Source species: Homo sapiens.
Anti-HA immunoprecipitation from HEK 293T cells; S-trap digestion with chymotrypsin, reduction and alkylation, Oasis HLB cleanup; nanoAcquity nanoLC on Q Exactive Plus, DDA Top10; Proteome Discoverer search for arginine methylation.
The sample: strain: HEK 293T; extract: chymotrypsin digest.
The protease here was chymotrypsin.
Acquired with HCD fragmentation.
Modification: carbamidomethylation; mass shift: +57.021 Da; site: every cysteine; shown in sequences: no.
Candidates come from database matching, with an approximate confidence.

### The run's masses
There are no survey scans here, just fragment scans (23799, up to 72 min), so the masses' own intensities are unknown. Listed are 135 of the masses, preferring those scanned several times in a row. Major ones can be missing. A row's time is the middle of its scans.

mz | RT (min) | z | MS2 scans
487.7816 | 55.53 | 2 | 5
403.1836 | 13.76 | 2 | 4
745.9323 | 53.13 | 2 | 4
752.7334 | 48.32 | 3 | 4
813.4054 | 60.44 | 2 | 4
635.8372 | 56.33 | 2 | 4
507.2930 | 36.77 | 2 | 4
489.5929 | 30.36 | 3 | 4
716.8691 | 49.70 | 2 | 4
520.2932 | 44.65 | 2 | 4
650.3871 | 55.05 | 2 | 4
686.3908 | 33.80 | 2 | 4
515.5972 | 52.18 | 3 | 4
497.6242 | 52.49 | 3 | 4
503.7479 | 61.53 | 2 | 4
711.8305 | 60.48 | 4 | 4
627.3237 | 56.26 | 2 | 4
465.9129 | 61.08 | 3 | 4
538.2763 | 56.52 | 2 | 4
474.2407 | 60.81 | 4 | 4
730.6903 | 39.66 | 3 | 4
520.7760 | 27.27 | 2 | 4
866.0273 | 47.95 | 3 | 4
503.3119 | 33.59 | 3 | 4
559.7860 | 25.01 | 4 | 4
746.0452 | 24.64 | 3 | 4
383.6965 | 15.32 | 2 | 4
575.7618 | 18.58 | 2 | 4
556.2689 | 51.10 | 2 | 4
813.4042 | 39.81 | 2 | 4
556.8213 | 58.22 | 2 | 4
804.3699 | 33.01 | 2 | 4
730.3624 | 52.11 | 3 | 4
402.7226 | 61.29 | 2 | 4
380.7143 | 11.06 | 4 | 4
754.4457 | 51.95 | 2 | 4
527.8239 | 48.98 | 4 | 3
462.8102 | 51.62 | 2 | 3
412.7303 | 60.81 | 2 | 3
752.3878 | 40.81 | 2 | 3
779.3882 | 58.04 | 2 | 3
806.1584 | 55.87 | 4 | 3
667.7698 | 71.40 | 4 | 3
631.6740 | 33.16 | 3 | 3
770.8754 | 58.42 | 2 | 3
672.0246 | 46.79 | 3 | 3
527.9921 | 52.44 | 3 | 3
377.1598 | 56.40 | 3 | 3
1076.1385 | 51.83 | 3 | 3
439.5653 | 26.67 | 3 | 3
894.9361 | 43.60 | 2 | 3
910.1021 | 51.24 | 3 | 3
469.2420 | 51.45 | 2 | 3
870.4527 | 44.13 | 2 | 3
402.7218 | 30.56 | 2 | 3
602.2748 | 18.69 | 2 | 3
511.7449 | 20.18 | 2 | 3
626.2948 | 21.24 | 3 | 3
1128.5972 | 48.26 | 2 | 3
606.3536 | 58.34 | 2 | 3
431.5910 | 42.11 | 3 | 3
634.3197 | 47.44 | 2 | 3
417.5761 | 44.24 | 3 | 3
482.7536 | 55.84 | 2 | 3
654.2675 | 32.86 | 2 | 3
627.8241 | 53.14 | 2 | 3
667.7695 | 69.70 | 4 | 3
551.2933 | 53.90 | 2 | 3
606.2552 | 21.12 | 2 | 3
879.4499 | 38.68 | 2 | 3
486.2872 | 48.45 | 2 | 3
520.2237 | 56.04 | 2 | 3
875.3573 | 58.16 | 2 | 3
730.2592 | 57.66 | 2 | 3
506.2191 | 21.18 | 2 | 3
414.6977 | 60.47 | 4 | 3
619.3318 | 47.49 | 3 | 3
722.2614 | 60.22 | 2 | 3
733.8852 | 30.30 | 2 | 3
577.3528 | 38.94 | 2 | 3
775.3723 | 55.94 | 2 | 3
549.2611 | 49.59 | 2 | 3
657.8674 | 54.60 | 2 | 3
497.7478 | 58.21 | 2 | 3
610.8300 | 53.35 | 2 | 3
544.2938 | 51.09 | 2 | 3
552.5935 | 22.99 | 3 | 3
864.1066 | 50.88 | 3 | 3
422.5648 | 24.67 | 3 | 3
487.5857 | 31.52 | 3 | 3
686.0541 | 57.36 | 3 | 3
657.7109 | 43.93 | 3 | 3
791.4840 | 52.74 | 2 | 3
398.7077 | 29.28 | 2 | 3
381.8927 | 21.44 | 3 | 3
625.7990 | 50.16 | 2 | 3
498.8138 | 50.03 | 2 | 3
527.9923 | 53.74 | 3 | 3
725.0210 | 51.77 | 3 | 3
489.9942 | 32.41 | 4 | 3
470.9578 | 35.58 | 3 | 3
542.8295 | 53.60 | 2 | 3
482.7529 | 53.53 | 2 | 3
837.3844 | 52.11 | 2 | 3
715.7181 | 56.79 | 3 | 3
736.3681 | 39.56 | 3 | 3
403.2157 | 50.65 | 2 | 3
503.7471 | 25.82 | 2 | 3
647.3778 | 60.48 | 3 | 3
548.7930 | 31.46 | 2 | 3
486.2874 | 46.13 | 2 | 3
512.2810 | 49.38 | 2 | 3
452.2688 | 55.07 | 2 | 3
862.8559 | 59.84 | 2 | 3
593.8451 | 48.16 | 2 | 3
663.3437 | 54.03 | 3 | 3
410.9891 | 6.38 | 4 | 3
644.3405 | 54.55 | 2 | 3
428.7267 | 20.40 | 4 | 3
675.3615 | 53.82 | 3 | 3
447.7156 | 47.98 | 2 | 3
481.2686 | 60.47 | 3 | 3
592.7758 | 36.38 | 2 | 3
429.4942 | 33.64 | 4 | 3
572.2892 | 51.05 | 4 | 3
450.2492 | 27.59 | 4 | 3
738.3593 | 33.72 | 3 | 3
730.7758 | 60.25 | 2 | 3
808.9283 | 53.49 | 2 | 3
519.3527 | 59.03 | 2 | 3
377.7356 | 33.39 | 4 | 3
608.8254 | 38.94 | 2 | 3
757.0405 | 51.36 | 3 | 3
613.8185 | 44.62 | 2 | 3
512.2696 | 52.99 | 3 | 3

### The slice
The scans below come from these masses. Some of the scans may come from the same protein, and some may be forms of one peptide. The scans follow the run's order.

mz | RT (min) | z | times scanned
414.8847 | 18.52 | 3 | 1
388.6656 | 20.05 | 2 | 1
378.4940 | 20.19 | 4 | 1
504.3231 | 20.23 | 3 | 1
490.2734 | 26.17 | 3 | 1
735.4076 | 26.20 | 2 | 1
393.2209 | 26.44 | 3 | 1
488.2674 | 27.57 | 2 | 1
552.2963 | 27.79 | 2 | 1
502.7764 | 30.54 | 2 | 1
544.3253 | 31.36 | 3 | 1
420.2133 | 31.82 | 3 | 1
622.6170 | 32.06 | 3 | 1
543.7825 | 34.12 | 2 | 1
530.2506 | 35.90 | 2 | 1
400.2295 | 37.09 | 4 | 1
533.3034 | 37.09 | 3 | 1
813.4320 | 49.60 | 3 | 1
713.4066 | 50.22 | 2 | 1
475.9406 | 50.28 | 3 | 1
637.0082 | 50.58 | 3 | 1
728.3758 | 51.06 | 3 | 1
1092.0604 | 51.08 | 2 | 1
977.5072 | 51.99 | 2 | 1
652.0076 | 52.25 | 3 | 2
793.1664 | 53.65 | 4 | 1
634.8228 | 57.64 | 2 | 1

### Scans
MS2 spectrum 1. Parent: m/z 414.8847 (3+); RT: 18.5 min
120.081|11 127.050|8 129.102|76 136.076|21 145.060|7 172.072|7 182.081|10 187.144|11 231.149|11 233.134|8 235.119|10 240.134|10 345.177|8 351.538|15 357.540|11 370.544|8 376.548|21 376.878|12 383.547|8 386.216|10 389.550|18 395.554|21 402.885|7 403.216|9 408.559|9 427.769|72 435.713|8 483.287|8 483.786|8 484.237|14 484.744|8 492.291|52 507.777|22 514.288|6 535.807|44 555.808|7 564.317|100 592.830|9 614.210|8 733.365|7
Fragment ions: {"immonium F": 120.081, "immonium Y": 136.076, "y1": 182.081, "b7++": 403.216, "y7++": 435.713, "y8++": 484.237, "y6": 733.365}
Peptide candidates:
1) KFPHSAHQKY	90%
From: Large ribosomal subunit protein eL14 (RPL14, P50914)

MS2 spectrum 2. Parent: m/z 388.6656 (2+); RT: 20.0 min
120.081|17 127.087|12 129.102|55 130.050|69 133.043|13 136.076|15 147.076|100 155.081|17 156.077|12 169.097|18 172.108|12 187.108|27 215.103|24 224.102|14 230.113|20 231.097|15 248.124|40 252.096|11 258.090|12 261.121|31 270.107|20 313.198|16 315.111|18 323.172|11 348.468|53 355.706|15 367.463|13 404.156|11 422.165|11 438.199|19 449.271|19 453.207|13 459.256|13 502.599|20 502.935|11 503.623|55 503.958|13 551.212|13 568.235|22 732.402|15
Fragment ions: {"y1-NH3": 130.050, "immonium C(cam)": 133.043, "y1": 147.076, "a2": 187.108, "b2": 215.103, "y2-H2O": 230.113, "y2-NH3": 231.097, "y2": 248.124, "int. DGP": 270.107, "int. GPC": 315.111}
Peptide candidates:
1) VDGPCTQ	90%
From: Large ribosomal subunit protein eL14 (RPL14, P50914) (or a close relative)

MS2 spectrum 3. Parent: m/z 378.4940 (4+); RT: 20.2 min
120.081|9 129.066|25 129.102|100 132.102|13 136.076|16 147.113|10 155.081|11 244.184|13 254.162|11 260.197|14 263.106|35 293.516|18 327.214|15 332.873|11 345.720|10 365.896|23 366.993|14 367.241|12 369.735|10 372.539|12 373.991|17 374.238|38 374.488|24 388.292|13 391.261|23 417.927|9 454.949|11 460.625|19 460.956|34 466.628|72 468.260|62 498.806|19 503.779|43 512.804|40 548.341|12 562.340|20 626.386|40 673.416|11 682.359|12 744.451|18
Fragment ions: {"y1": 132.102, "y4++": 244.184, "y2": 260.197, "b5++": 327.214, "precursor-H2O++++": 373.991, "precursor-NH3++++": 374.238, "precursor-NH3++++ M+1": 374.488, "y3": 388.292, "b6++": 391.261, "b10+++": 417.927, "b11+++": 460.625, "b8++": 512.804, "b9++": 562.340, "b10++": 626.386}
Peptide candidates:
1) RNRIIKNEVKKL	99%
From: Large ribosomal subunit protein eL14 (RPL14, P50914)

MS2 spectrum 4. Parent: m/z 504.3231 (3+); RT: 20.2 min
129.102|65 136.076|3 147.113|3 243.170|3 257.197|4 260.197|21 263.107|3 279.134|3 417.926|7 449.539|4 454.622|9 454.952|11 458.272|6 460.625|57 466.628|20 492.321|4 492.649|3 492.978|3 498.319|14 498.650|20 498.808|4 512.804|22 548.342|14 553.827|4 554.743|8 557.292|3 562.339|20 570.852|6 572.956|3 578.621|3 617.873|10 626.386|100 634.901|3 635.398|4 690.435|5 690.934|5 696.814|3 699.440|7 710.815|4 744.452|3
Same neutral mass as scan 3, in a different charge state and at about the same time. Shared peaks include that scan's b8++, b9++, b10++ and y2.
Fragment ions: {"y2-NH3": 243.170, "int. KK": 257.197, "y2": 260.197, "precursor-H2O+++": 498.319, "precursor-NH3+++": 498.650, "b8++": 512.804, "b9-NH3++": 553.827, "b9++": 562.339, "b10-NH3++": 617.873, "b10++": 626.386, "b11++": 690.435, "b11++ M+1": 690.934}
Peptide candidates:
1) RNRIIKNEVKKL	75%
From: Large ribosomal subunit protein eL14 (RPL14, P50914), if the peptide is right

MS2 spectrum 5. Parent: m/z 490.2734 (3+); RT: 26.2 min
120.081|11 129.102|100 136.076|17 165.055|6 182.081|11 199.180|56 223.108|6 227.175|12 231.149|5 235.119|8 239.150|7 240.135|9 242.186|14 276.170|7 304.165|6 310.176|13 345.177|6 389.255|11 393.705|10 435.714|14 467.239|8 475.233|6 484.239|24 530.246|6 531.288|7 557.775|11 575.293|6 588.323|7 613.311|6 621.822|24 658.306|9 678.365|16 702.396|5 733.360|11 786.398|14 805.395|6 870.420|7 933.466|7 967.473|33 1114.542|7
Compared with scan 1, this peptide measures about 226.17 Da heavier. Recurring here: scan 1's y1, y6, y7++ and y8++.
Fragment ions: {"immonium F": 120.081, "immonium Y": 136.076, "y1": 182.081, "a2": 199.180, "b2": 227.175, "int. PH": 235.119, "int. LK": 242.186, "int. KF": 276.170, "y2": 310.176, "int. LKF": 389.255, "y7++": 435.714, "y8-H2O++": 475.233, "y8++": 484.239, "int. PHSAH": 530.246, "y9++": 557.775, "y4": 575.293, "y10-NH3++": 613.311, "y10++": 621.822, "int. PHSAHQ": 658.306, "y11++": 678.365, "y6": 733.360, "y7": 870.420, "y8": 967.473, "y9": 1114.542}
Peptide candidates:
1) ILKFPHSAHQKY	99%
From: Large ribosomal subunit protein eL14 (RPL14, P50914)

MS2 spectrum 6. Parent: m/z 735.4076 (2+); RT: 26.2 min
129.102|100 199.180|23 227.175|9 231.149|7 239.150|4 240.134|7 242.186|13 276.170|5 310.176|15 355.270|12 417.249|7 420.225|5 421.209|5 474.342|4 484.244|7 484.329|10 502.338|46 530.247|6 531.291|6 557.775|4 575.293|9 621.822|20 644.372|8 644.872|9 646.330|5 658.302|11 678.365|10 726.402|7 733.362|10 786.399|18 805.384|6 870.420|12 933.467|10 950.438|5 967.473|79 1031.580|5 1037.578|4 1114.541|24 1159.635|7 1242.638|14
Fragment ions: {"a2": 199.180, "b2": 227.175, "int. LK": 242.186, "int. KF": 276.170, "y2": 310.176, "b3": 355.270, "y3-H2O": 420.225, "y3-NH3": 421.209, "a4": 474.342, "y8++": 484.244, "b4-H2O": 484.329, "b4": 502.338, "int. PHSAH": 530.247, "y9++": 557.775, "y4": 575.293, "y10++": 621.822, "b11++": 644.372, "b11++ M+1": 644.872, "y5": 646.330, "int. PHSAHQ": 658.302, "y11++": 678.365, "y6": 733.362, "y7": 870.420, "y8-NH3": 950.438, "y8": 967.473, "b9": 1031.580, "y9": 1114.541, "b10": 1159.635, "y10": 1242.638}
Peptide candidates:
1) ILKFPHSAHQKY as its M+1 isotope	99%
From: Large ribosomal subunit protein eL14 (RPL14, P50914)

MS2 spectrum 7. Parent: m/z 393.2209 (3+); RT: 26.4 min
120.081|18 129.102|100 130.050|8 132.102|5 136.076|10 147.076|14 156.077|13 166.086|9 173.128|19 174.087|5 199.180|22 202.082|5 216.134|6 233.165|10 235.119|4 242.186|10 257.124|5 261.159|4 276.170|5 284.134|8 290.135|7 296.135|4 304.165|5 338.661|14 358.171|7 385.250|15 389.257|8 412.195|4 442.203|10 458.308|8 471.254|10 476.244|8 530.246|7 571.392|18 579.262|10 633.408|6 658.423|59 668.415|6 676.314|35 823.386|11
Against scan 5, this peptide measures about 291.16 Da lighter. Shifted by that mass, divided by the ion's charge: scan 5's y4 to 284.134 (y2 here), y6 to 442.203 (y4 here), y7 to 579.262 (y5 here), y7++ to 290.135 (y5++ here), y8 to 676.314 (y6 here).
Fragment ions: {"immonium F": 120.081, "y1-NH3": 130.050, "y1": 147.076, "a2": 199.180, "y2": 284.134, "y5++": 290.135, "int. HSA": 296.135, "y6++": 338.661, "int. LKF": 389.257, "y7++": 412.195, "y4": 442.203, "y8++": 476.244, "int. PHSAH": 530.246, "y5": 579.262, "y6": 676.314, "y7": 823.386}
Peptide candidates:
1) ILKFPHSAHQ	99%
From: Large ribosomal subunit protein eL14 (RPL14, P50914)

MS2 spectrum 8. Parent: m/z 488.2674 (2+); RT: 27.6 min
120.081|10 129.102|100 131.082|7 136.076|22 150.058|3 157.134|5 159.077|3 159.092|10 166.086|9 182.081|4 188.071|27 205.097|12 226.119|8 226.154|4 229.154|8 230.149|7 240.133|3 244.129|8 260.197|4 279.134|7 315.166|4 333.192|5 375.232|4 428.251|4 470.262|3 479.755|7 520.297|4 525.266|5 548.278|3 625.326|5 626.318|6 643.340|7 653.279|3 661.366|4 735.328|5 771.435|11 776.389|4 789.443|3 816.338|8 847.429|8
Fragment ions: {"immonium W": 159.092, "y1": 205.097, "b3": 315.166, "y2": 333.192, "b4": 428.251, "precursor-NH3++": 479.755, "b5-NH3": 525.266, "y4": 548.278, "b6-H2O": 625.326, "b6-NH3": 626.318, "b6": 643.340, "y5": 661.366, "b7": 771.435, "y6": 776.389, "y7": 847.429}
Peptide candidates:
1) KADINTKW	99%
From: Large ribosomal subunit protein eL14 (RPL14, P50914)

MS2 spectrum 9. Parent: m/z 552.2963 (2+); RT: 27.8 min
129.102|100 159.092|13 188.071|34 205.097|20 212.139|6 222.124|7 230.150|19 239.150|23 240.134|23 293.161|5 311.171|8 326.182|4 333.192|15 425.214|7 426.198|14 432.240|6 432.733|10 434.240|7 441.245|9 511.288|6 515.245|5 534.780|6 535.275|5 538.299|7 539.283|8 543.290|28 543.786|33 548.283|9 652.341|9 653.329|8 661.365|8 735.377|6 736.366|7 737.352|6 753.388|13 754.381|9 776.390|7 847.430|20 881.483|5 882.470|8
Against scan 8, the neutral mass is about 128.06 Da heavier. Shared peaks include that scan's y1, y2, y4, y5, y6 and y7.
Fragment ions: {"immonium W": 159.092, "y1": 205.097, "int. TK-H2O": 212.139, "int. TK": 230.150, "b2-H2O": 239.150, "b2-NH3": 240.134, "b3-NH3": 311.171, "y2": 333.192, "b4-H2O": 425.214, "b4-NH3": 426.198, "y3": 434.240, "b8-H2O++": 441.245, "b5-H2O": 538.299, "b5-NH3": 539.283, "precursor-H2O++": 543.290, "precursor-NH3++": 543.786, "y4": 548.283, "b6-H2O": 652.341, "b6-NH3": 653.329, "y5": 661.365, "b7-H2O": 753.388, "y6": 776.390, "y7": 847.430, "b8-H2O": 881.483, "b8-NH3": 882.470}
Peptide candidates:
1) QKADINTKW	99%
From: Large ribosomal subunit protein eL14 (RPL14, P50914)

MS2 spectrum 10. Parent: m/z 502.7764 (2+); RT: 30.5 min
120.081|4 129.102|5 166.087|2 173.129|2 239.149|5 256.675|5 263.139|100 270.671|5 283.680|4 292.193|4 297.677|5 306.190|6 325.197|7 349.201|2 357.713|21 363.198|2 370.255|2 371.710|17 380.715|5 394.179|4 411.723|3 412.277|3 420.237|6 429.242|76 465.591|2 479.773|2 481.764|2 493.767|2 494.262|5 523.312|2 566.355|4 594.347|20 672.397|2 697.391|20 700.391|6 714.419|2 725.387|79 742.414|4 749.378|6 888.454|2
Fragment ions: {"immonium F": 120.081, "y1": 166.087, "b2-NH3": 239.149, "y2": 263.139, "b4++": 270.671, "b5-NH3++": 297.677, "b5++": 306.190, "b6-NH3++": 363.198, "b6++": 371.710, "y3": 394.179, "b7-NH3++": 411.723, "b3": 412.277, "b7++": 420.237, "precursor-H2O++": 493.767, "precursor-NH3++": 494.262, "b4-NH3": 523.312, "b5-NH3": 594.347, "a6": 714.419, "b6-NH3": 725.387, "b6": 742.414, "y6": 749.378, "y7-NH3": 888.454}
Peptide candidates:
1) VRRQAMPF	99%
From: Large ribosomal subunit protein eL14 (RPL14, P50914)

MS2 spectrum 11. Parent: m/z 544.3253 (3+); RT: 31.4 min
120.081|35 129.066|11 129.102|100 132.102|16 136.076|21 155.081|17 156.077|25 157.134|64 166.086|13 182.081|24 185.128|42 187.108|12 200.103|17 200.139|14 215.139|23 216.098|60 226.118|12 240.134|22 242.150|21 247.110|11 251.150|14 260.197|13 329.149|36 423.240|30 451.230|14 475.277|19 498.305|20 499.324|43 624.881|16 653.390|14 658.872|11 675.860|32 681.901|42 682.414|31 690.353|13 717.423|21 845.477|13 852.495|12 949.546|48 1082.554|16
Fragment ions: {"y1": 132.102, "a2": 157.134, "b2": 185.128, "int. PAA": 240.134, "y2": 260.197, "int. QPPQ": 451.230, "y9++": 475.277, "int. LQKQ": 498.305, "y5": 499.324, "y12-NH3++": 658.872, "y8": 852.495, "y9": 949.546}
Peptide candidates:
1) ALLQKQPPQQPAAKI	90%
From: Coiled-coil domain-containing protein 86 (CCDC86, Q9H6F5)

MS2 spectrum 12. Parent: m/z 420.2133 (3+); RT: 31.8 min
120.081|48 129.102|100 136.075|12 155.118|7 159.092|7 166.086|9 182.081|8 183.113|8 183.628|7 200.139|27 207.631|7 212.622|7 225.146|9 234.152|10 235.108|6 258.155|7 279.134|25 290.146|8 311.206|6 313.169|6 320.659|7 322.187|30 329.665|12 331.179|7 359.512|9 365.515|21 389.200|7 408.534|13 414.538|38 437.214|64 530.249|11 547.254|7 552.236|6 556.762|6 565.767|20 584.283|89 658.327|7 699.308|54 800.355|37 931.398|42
Fragment ions: {"immonium F": 120.081, "y1": 166.086, "b2-NH3": 183.113, "b2": 200.139, "b3-NH3": 311.206, "y2": 322.187, "b6-NH3++": 329.665, "int. AKM": 331.179, "precursor-NH3+++": 414.538, "y3": 437.214, "y8++": 530.249, "y9-H2O++": 556.762, "y9++": 565.767, "y4": 584.283, "b6-NH3": 658.327, "y5": 699.308, "y6": 800.355, "y7": 931.398}
Peptide candidates:
1) KAKMTDFDRF	99%
From: Large ribosomal subunit protein eL14 (RPL14, P50914)

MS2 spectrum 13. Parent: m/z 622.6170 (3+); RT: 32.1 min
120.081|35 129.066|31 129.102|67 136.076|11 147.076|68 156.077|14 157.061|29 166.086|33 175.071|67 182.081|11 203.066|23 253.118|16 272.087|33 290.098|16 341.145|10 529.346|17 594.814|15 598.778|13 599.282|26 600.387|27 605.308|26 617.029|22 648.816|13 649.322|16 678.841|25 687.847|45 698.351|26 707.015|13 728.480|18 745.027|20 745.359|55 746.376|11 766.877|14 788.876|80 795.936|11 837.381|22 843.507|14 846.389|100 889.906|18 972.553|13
Fragment ions: {"a2": 147.076, "b2-H2O": 157.061, "b2": 175.071, "int. SD": 203.066, "b3-H2O": 272.087, "b3": 290.098, "y4": 529.346, "y10++": 594.814, "y5": 600.387, "y12-H2O++": 678.841, "y12++": 687.847, "y6": 728.480, "y13++": 745.359, "y14++": 788.876, "y15-H2O++": 837.381, "y7": 843.507, "y15++": 846.389, "y16++": 889.906, "y8": 972.553}
Peptide candidates:
1) SSDSDEGSEEDKAQRLL	99%
From: RNA polymerase-associated protein LEO1 (LEO1, Q8WVC0)

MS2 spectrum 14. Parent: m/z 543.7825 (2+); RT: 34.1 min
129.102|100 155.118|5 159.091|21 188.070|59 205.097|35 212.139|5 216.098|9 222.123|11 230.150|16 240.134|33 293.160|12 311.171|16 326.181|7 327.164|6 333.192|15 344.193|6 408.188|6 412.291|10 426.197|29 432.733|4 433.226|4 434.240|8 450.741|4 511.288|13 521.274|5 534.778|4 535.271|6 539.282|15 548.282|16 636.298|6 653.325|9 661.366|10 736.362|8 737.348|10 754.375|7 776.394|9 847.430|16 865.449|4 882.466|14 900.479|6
Against scan 9, the neutral mass is about 17.03 Da lighter. Recurring here: scan 9's y1, y2, y3, y4, y5, y6 and y7.
Fragment ions: {"immonium W": 159.091, "y1": 205.097, "a2": 212.139, "int. NT": 216.098, "b2-H2O": 222.123, "int. TK": 230.150, "b2": 240.134, "b3-H2O": 293.160, "b3": 311.171, "int. NTK-H2O": 326.181, "b6++": 327.164, "y2": 333.192, "int. NTK": 344.193, "b4-H2O": 408.188, "b4": 426.197, "b8-H2O++": 432.733, "b8-NH3++": 433.226, "y3": 434.240, "a5": 511.288, "b5-H2O": 521.274, "precursor-H2O++": 534.778, "precursor-NH3++": 535.271, "b5": 539.282, "y4": 548.282, "b6-NH3": 636.298, "b6": 653.325, "y5": 661.366, "b7-H2O": 736.362, "b7-NH3": 737.348, "b7": 754.375, "y6": 776.394, "y7": 847.430, "b8": 882.466}
Peptide candidates:
1) [-17.0265]-QKADINTKW	99%
From: Large ribosomal subunit protein eL14 (RPL14, P50914)

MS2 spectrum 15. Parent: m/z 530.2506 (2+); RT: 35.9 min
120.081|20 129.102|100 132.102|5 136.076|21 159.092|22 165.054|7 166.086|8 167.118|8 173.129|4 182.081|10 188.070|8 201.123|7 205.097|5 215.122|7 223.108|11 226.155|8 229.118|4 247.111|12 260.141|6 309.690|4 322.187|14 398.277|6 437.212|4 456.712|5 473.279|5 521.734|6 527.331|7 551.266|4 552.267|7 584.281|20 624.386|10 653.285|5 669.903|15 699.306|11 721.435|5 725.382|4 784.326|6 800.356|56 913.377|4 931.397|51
Relative to scan 12, this peptide measures about 199.13 Da lighter. Recurring here: scan 12's y1, y2, y3, y4, y5, y6 and y7.
Fragment ions: {"immonium F": 120.081, "y1": 166.086, "b2": 260.141, "y2": 322.187, "y3": 437.212, "precursor-NH3++": 521.734, "y4": 584.281, "y5": 699.306, "y6": 800.356, "y7-H2O": 913.377, "y7": 931.397}
Peptide candidates:
1) KMTDFDRF	99%
From: Large ribosomal subunit protein eL14 (RPL14, P50914)

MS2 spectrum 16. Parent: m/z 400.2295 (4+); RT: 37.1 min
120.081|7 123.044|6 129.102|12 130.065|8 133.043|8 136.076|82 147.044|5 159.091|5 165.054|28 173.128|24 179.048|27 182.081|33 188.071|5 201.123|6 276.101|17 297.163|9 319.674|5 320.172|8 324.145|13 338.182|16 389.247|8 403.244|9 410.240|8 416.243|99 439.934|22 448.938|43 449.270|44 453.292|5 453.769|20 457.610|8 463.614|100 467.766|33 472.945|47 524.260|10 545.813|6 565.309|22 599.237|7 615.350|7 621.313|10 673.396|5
Fragment ions: {"immonium F": 120.081, "immonium Y": 136.076, "y1": 182.081, "b3": 403.244, "b10+++": 416.243, "b11+++": 449.270, "b7++": 467.766, "b12+++": 472.945, "b9++": 545.813, "y5": 565.309, "b10-NH3++": 615.350, "b11++": 673.396}
Peptide candidates:
1) VFRRFVEVGRVAY	99%
From: Large ribosomal subunit protein eL14 (RPL14, P50914)

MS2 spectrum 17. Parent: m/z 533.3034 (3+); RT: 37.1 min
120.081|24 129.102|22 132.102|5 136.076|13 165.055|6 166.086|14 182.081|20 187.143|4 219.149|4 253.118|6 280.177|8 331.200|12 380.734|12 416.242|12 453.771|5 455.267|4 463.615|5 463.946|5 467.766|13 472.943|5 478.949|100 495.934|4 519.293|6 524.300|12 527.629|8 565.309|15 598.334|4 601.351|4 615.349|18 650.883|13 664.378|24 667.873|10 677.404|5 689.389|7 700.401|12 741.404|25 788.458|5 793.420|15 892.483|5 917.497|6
Same neutral mass as scan 16, in a different charge state and at about the same time. Shared peaks include scan 16's b7++, y1 and y5.
Fragment ions: {"immonium F": 120.081, "immonium Y": 136.076, "y1": 182.081, "a2": 219.149, "y2": 253.118, "b4++": 280.177, "b7++": 467.766, "precursor-NH3+++": 527.629, "y5": 565.309, "y10++": 598.334, "b10-NH3++": 615.349, "y6": 664.378, "y11-NH3++": 667.873, "b5-NH3": 689.389, "b12-NH3++": 700.401, "y12-NH3++": 741.404, "b6-NH3": 788.458, "y7": 793.420, "y8": 892.483, "b7-NH3": 917.497}
Peptide candidates:
1) VFRRFVEVGRVAY	99%
From: Large ribosomal subunit protein eL14 (RPL14, P50914)

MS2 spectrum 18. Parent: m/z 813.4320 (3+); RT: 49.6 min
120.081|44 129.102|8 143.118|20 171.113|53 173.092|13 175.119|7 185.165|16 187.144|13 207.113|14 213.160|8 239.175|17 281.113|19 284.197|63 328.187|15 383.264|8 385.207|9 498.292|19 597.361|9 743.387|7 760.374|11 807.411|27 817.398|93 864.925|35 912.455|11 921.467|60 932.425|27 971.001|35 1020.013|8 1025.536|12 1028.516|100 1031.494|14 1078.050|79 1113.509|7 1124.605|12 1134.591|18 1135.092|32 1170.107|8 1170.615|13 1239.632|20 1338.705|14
Fragment ions: {"a2": 143.118, "b2": 171.113, "y1": 175.119, "int. IV-CO": 185.165, "int. IV": 213.160, "b3": 284.197, "int. IVD": 328.187, "b4": 383.264, "int. LVDG": 385.207, "b5": 498.292, "b6": 597.361, "y13++": 743.387, "y6": 760.374, "y14++": 807.411, "y7": 817.398, "y15++": 864.925, "y16-H2O++": 912.455, "y16++": 921.467, "y8": 932.425, "y17++": 971.001, "y18++": 1028.516, "y9": 1031.494, "y19++": 1078.050, "y20++": 1134.591, "y20++ M+1": 1135.092, "y21++": 1170.107, "y21++ M+1": 1170.615}
Peptide candidates:
1) VAIVDVIDQNRALVDGPCTQVR	99%
From: Large ribosomal subunit protein eL14 (RPL14, P50914)

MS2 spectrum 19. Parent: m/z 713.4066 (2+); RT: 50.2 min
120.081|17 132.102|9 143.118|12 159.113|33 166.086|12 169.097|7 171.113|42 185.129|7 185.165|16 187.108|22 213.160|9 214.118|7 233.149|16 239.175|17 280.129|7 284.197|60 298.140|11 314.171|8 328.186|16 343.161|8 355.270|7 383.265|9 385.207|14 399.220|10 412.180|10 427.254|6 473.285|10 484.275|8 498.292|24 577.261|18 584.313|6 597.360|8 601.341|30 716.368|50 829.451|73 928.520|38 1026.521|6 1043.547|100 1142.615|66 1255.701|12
Compared with scan 18, this peptide measures about 1012.48 Da lighter. Recurring here: that scan's b2, b3, b4, b5 and b6.
Fragment ions: {"y1": 132.102, "a2": 143.118, "b2": 171.113, "y2-H2O": 185.129, "int. IV-CO": 185.165, "int. IV": 213.160, "b3": 284.197, "int. VDV": 314.171, "int. IVD": 328.186, "a4": 355.270, "b4": 383.265, "int. IVDV": 427.254, "y4": 473.285, "b5": 498.292, "y5-NH3": 584.313, "b6": 597.360, "y5": 601.341, "y6": 716.368, "y7": 829.451, "y8": 928.520, "y9-NH3": 1026.521, "y9": 1043.547, "y10": 1142.615, "y11": 1255.701}
Peptide candidates:
1) VAIVDVIDQNRAL	99%
From: Large ribosomal subunit protein eL14 (RPL14, P50914)

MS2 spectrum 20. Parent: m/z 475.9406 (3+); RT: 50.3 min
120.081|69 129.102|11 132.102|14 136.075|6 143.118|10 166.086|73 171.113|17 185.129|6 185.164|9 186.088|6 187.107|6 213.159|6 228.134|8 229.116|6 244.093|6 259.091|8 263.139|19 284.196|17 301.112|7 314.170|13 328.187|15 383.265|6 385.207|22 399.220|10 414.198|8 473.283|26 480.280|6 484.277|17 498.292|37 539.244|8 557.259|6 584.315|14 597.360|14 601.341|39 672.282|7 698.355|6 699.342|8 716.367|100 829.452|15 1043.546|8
The same neutral mass as scan 19, at another charge and at about the same time. Recurring here: that scan's b5, b6, y1, y4, y5, y6, y7 and y9.
Fragment ions: {"y1": 132.102, "a2": 143.118, "b2": 171.113, "y2-H2O": 185.129, "int. IV-CO": 185.164, "int. IV": 213.159, "int. ID": 229.116, "int. DQ": 244.093, "b3": 284.196, "int. VDV": 314.170, "int. IVD": 328.187, "b4": 383.265, "int. AIVD": 399.220, "y4": 473.283, "b5-H2O": 480.280, "b5": 498.292, "y5-NH3": 584.315, "b6": 597.360, "y5": 601.341, "y6-H2O": 698.355, "y6-NH3": 699.342, "y6": 716.367, "y7": 829.452, "y9": 1043.546}
Peptide candidates:
1) VAIVDVIDQNRAL	99%
From: Large ribosomal subunit protein eL14 (RPL14, P50914)

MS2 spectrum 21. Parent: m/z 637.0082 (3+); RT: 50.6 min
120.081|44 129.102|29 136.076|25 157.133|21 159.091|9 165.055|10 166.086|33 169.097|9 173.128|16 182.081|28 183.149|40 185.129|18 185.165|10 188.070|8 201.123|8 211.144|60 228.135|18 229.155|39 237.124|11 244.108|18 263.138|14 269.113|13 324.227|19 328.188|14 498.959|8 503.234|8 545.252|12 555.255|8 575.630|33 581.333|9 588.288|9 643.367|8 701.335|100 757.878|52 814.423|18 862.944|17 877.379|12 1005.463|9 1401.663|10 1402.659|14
Fragment ions: {"a2": 157.133, "immonium W": 159.091, "b2": 185.129, "int. PLL": 324.227, "y7++": 503.234, "y14+++": 575.630, "y9++": 588.288, "y11++": 701.335, "y12++": 757.878, "y13++": 814.423, "y14++": 862.944, "y7": 1005.463, "y11": 1401.663, "y11 M+1": 1402.659}
Peptide candidates:
1) LAPLLPEGIKEEEERW	90%
From: Formin-binding protein 4 (FNBP4, Q8N3X1)

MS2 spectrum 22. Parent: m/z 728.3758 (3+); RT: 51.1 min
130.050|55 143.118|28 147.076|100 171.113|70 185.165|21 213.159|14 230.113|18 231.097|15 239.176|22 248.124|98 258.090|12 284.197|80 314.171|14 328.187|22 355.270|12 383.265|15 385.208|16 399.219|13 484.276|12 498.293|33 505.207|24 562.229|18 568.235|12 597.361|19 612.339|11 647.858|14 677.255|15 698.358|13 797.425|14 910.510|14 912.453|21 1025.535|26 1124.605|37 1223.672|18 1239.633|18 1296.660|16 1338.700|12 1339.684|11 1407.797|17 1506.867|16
Relative to scan 18, the neutral mass is about 255.17 Da lighter. The peaks in common include that scan's b2, b3, b4, b5 and b6. Moved by the same mass: that scan's y6 to 505.207 (y4 here), y7 to 562.229 (y5 here), y8 to 677.255 (y6 here).
Fragment ions: {"y1-NH3": 130.050, "a2": 143.118, "y1": 147.076, "b2": 171.113, "int. IV-CO": 185.165, "int. IV": 213.159, "y2-H2O": 230.113, "y2-NH3": 231.097, "y2": 248.124, "int. PC": 258.090, "b3": 284.197, "int. VDV": 314.171, "int. IVD": 328.187, "a4": 355.270, "b4": 383.265, "int. LVDG": 385.208, "b5": 498.293, "y4": 505.207, "y5": 562.229, "b6": 597.361, "b11++": 612.339, "b12++": 647.858, "y6": 677.255, "b11": 1223.672, "b13": 1407.797, "b14": 1506.867}
Peptide candidates:
1) VAIVDVIDQNRALVDGPCTQ	99%
From: Large ribosomal subunit protein eL14 (RPL14, P50914)

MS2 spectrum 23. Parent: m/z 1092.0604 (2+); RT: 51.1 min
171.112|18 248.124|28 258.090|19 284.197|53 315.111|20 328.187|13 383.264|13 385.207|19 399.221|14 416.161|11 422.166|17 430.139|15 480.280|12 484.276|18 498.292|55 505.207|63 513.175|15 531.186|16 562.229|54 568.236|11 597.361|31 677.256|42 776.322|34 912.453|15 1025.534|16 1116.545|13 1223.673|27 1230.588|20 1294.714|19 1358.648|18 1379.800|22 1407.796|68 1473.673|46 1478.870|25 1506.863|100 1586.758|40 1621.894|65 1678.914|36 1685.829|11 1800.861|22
The same neutral mass as scan 22, at another charge and at about the same time. Shared peaks include scan 22's b6, b11, b13, b14, y2, y4, y5 and y6.
Fragment ions: {"b2": 171.112, "y2": 248.124, "int. PC": 258.090, "b3": 284.197, "int. GPC": 315.111, "int. IVD": 328.187, "b4": 383.264, "int. LVDG": 385.207, "int. AIVD": 399.221, "int. GPCT": 416.161, "int. DGPC": 430.139, "b5-H2O": 480.280, "b5": 498.292, "y4": 505.207, "y5": 562.229, "b6": 597.361, "y6": 677.256, "y7": 776.322, "y10": 1116.545, "b11": 1223.673, "y11": 1230.588, "b12": 1294.714, "y12": 1358.648, "a13": 1379.800, "b13": 1407.796, "y13": 1473.673, "a14": 1478.870, "b14": 1506.863, "y14": 1586.758, "b15": 1621.894, "b16": 1678.914, "y15": 1685.829, "y16": 1800.861}
Peptide candidates:
1) VAIVDVIDQNRALVDGPCTQ	99%
From: Large ribosomal subunit protein eL14 (RPL14, P50914)

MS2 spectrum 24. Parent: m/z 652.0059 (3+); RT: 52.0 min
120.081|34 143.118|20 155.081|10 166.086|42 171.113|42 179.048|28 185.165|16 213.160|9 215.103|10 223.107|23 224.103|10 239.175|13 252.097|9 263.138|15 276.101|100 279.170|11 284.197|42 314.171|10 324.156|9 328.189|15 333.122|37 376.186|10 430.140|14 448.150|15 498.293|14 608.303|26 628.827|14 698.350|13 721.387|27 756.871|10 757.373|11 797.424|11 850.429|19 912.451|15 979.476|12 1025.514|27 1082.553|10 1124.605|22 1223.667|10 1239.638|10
Compared with scan 22, the neutral mass is about 229.11 Da lighter. Recurring here: that scan's b2, b3, b5 and b11. Moved by the same mass: that scan's y4 to 276.101 (y2 here), y5 to 333.122 (y3 here), y6 to 448.150 (y4 here).
Fragment ions: {"a2": 143.118, "int. GP": 155.081, "b2": 171.113, "y1": 179.048, "int. IV-CO": 185.165, "int. IV": 213.160, "int. VD": 215.103, "y2": 276.101, "b3": 284.197, "int. VDV": 314.171, "int. IVD": 328.189, "y3": 333.122, "y4-H2O": 430.140, "y4": 448.150, "b5": 498.293, "b11": 1223.667}
Peptide candidates:
1) VAIVDVIDQNRALVDGPC	90%
From: Large ribosomal subunit protein eL14 (RPL14, P50914)

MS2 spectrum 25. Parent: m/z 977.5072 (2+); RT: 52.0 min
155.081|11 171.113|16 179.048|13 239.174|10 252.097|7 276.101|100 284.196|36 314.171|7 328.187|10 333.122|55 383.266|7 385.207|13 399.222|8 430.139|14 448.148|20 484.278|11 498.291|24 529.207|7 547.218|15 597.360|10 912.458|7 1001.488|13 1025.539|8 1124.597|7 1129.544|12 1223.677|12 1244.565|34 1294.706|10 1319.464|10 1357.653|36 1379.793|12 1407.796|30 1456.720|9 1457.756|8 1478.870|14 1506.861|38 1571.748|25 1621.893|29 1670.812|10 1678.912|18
Same neutral mass as scan 24, at another charge and at about the same time. The peaks in common include that scan's b2, b3, b5, b11, y1, y2, y3 and y4.
Fragment ions: {"int. GP": 155.081, "b2": 171.113, "y1": 179.048, "y2": 276.101, "b3": 284.196, "int. VDV": 314.171, "int. IVD": 328.187, "y3": 333.122, "b4": 383.266, "int. LVDG": 385.207, "int. AIVD": 399.222, "y4-H2O": 430.139, "y4": 448.148, "b5": 498.291, "y5-H2O": 529.207, "y5": 547.218, "b6": 597.360, "y9": 1001.488, "y10": 1129.544, "b11": 1223.677, "y11": 1244.565, "b12": 1294.706, "y12": 1357.653, "a13": 1379.793, "b13": 1407.796, "y13": 1456.720, "a14": 1478.870, "b14": 1506.861, "y14": 1571.748, "b15": 1621.893, "y15": 1670.812, "b16": 1678.912}
Peptide candidates:
1) VAIVDVIDQNRALVDGPC	99%
From: Large ribosomal subunit protein eL14 (RPL14, P50914)

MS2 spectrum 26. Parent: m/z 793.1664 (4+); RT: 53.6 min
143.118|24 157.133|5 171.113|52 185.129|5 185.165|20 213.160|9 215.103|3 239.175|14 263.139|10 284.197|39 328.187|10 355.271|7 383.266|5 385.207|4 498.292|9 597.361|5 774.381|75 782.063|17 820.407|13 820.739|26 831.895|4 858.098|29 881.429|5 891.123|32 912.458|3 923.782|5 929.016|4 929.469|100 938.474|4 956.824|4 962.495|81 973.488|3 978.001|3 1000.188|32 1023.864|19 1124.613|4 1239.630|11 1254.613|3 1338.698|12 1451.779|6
Fragment ions: {"a2": 143.118, "int. AI-CO": 157.133, "b2": 171.113, "int. AI": 185.129, "int. IV-CO": 185.165, "int. IV": 213.160, "int. VD": 215.103, "y2": 263.139, "b3": 284.197, "int. IVD": 328.187, "a4": 355.271, "b4": 383.266, "int. LVDG": 385.207, "b5": 498.292, "b6": 597.361, "y13++": 774.381, "y20+++": 782.063, "y21+++": 820.407, "y21+++ M+1": 820.739, "y14++": 831.895, "y22+++": 858.098, "y15++": 881.429, "y23+++": 891.123, "y24+++": 929.469, "y25+++": 962.495, "y17++": 973.488, "y26+++": 1000.188, "y27+++": 1023.864}
Peptide candidates:
1) VAIVDVIDQNRALVDGPCTQVRRQAMPF as its M+1 isotope	90%
From: Large ribosomal subunit protein eL14 (RPL14, P50914)

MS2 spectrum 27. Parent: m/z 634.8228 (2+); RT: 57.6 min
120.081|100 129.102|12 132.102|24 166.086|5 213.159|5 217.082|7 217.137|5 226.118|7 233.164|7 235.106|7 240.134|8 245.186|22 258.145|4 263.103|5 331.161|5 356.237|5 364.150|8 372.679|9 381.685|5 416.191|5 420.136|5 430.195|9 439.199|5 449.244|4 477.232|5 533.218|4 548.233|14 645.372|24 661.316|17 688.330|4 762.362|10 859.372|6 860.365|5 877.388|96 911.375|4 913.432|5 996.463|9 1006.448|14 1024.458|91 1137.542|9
Fragment ions: {"immonium F": 120.081, "y1": 132.102, "int. TD": 217.082, "int. DF-CO": 235.106, "y2": 245.186, "int. DF": 263.103, "b5++": 331.161, "int. TDF": 364.150, "b6-H2O++": 372.679, "b6++": 381.685, "int. CMQ": 420.136, "b7-H2O++": 430.195, "b7++": 439.199, "int. LTDF": 477.232, "int. CMQL": 533.218, "b4": 548.233, "b5": 661.316, "b6": 762.362, "b7-H2O": 859.372, "b7-NH3": 860.365, "b7": 877.388, "a8": 996.463, "b8-H2O": 1006.448, "b8": 1024.458, "b9": 1137.542}
Peptide candidates:
1) KCMQLTDFIL	99%
From: Large ribosomal subunit protein eL14 (RPL14, P50914)

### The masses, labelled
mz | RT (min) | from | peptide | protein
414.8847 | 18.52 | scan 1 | KFPHSAHQKY | RPL14
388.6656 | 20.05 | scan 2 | VDGPCTQ | RPL14 (or a close relative)
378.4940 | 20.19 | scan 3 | RNRIIKNEVKKL | RPL14
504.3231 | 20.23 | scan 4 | RNRIIKNEVKKL (uncertain) | RPL14, if the peptide is right
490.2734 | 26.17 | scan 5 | ILKFPHSAHQKY | RPL14
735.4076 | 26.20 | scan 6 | ILKFPHSAHQKY as its M+1 isotope | RPL14
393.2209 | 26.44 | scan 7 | ILKFPHSAHQ | RPL14
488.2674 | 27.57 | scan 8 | KADINTKW | RPL14
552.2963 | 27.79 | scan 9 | QKADINTKW | RPL14
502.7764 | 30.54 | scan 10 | VRRQAMPF | RPL14
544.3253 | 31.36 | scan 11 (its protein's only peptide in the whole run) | ALLQKQPPQQPAAKI | CCDC86 (rests on one peptide)
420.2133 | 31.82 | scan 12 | KAKMTDFDRF | RPL14
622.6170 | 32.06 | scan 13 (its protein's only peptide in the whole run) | SSDSDEGSEEDKAQRLL | LEO1 (rests on one peptide)
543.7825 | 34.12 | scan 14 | [-17.0265]-QKADINTKW | RPL14
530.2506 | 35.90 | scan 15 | KMTDFDRF | RPL14
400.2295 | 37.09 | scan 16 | VFRRFVEVGRVAY | RPL14
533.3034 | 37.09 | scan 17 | VFRRFVEVGRVAY | RPL14
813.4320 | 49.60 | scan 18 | VAIVDVIDQNRALVDGPCTQVR | RPL14
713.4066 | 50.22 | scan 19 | VAIVDVIDQNRAL | RPL14
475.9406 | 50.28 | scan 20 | VAIVDVIDQNRAL | RPL14
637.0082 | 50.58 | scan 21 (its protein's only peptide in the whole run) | LAPLLPEGIKEEEERW | FNBP4 (rests on one peptide)
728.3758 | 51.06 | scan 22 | VAIVDVIDQNRALVDGPCTQ | RPL14
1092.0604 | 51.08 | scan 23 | VAIVDVIDQNRALVDGPCTQ | RPL14
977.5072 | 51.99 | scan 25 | VAIVDVIDQNRALVDGPC | RPL14
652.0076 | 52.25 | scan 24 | VAIVDVIDQNRALVDGPC | RPL14
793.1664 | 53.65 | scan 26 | VAIVDVIDQNRALVDGPCTQVRRQAMPF as its M+1 isotope | RPL14
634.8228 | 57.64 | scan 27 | KCMQLTDFIL | RPL14

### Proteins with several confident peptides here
- Scans 1, 2, 3, 5, 6, 7, 8, 9, 10, 12, 14, 15, 16, 17, 18, 19, 20, 22, 23, 24, 25, 26 and 27: 17 peptides of Large ribosomal subunit protein eL14 (RPL14, P50914). These scans cover residues 2-14, 25-72, 78-86, 101-110 and 119-130 of its 215 residues. 1 of the peptides could also come from a close relative. Scan 4 may belong here too.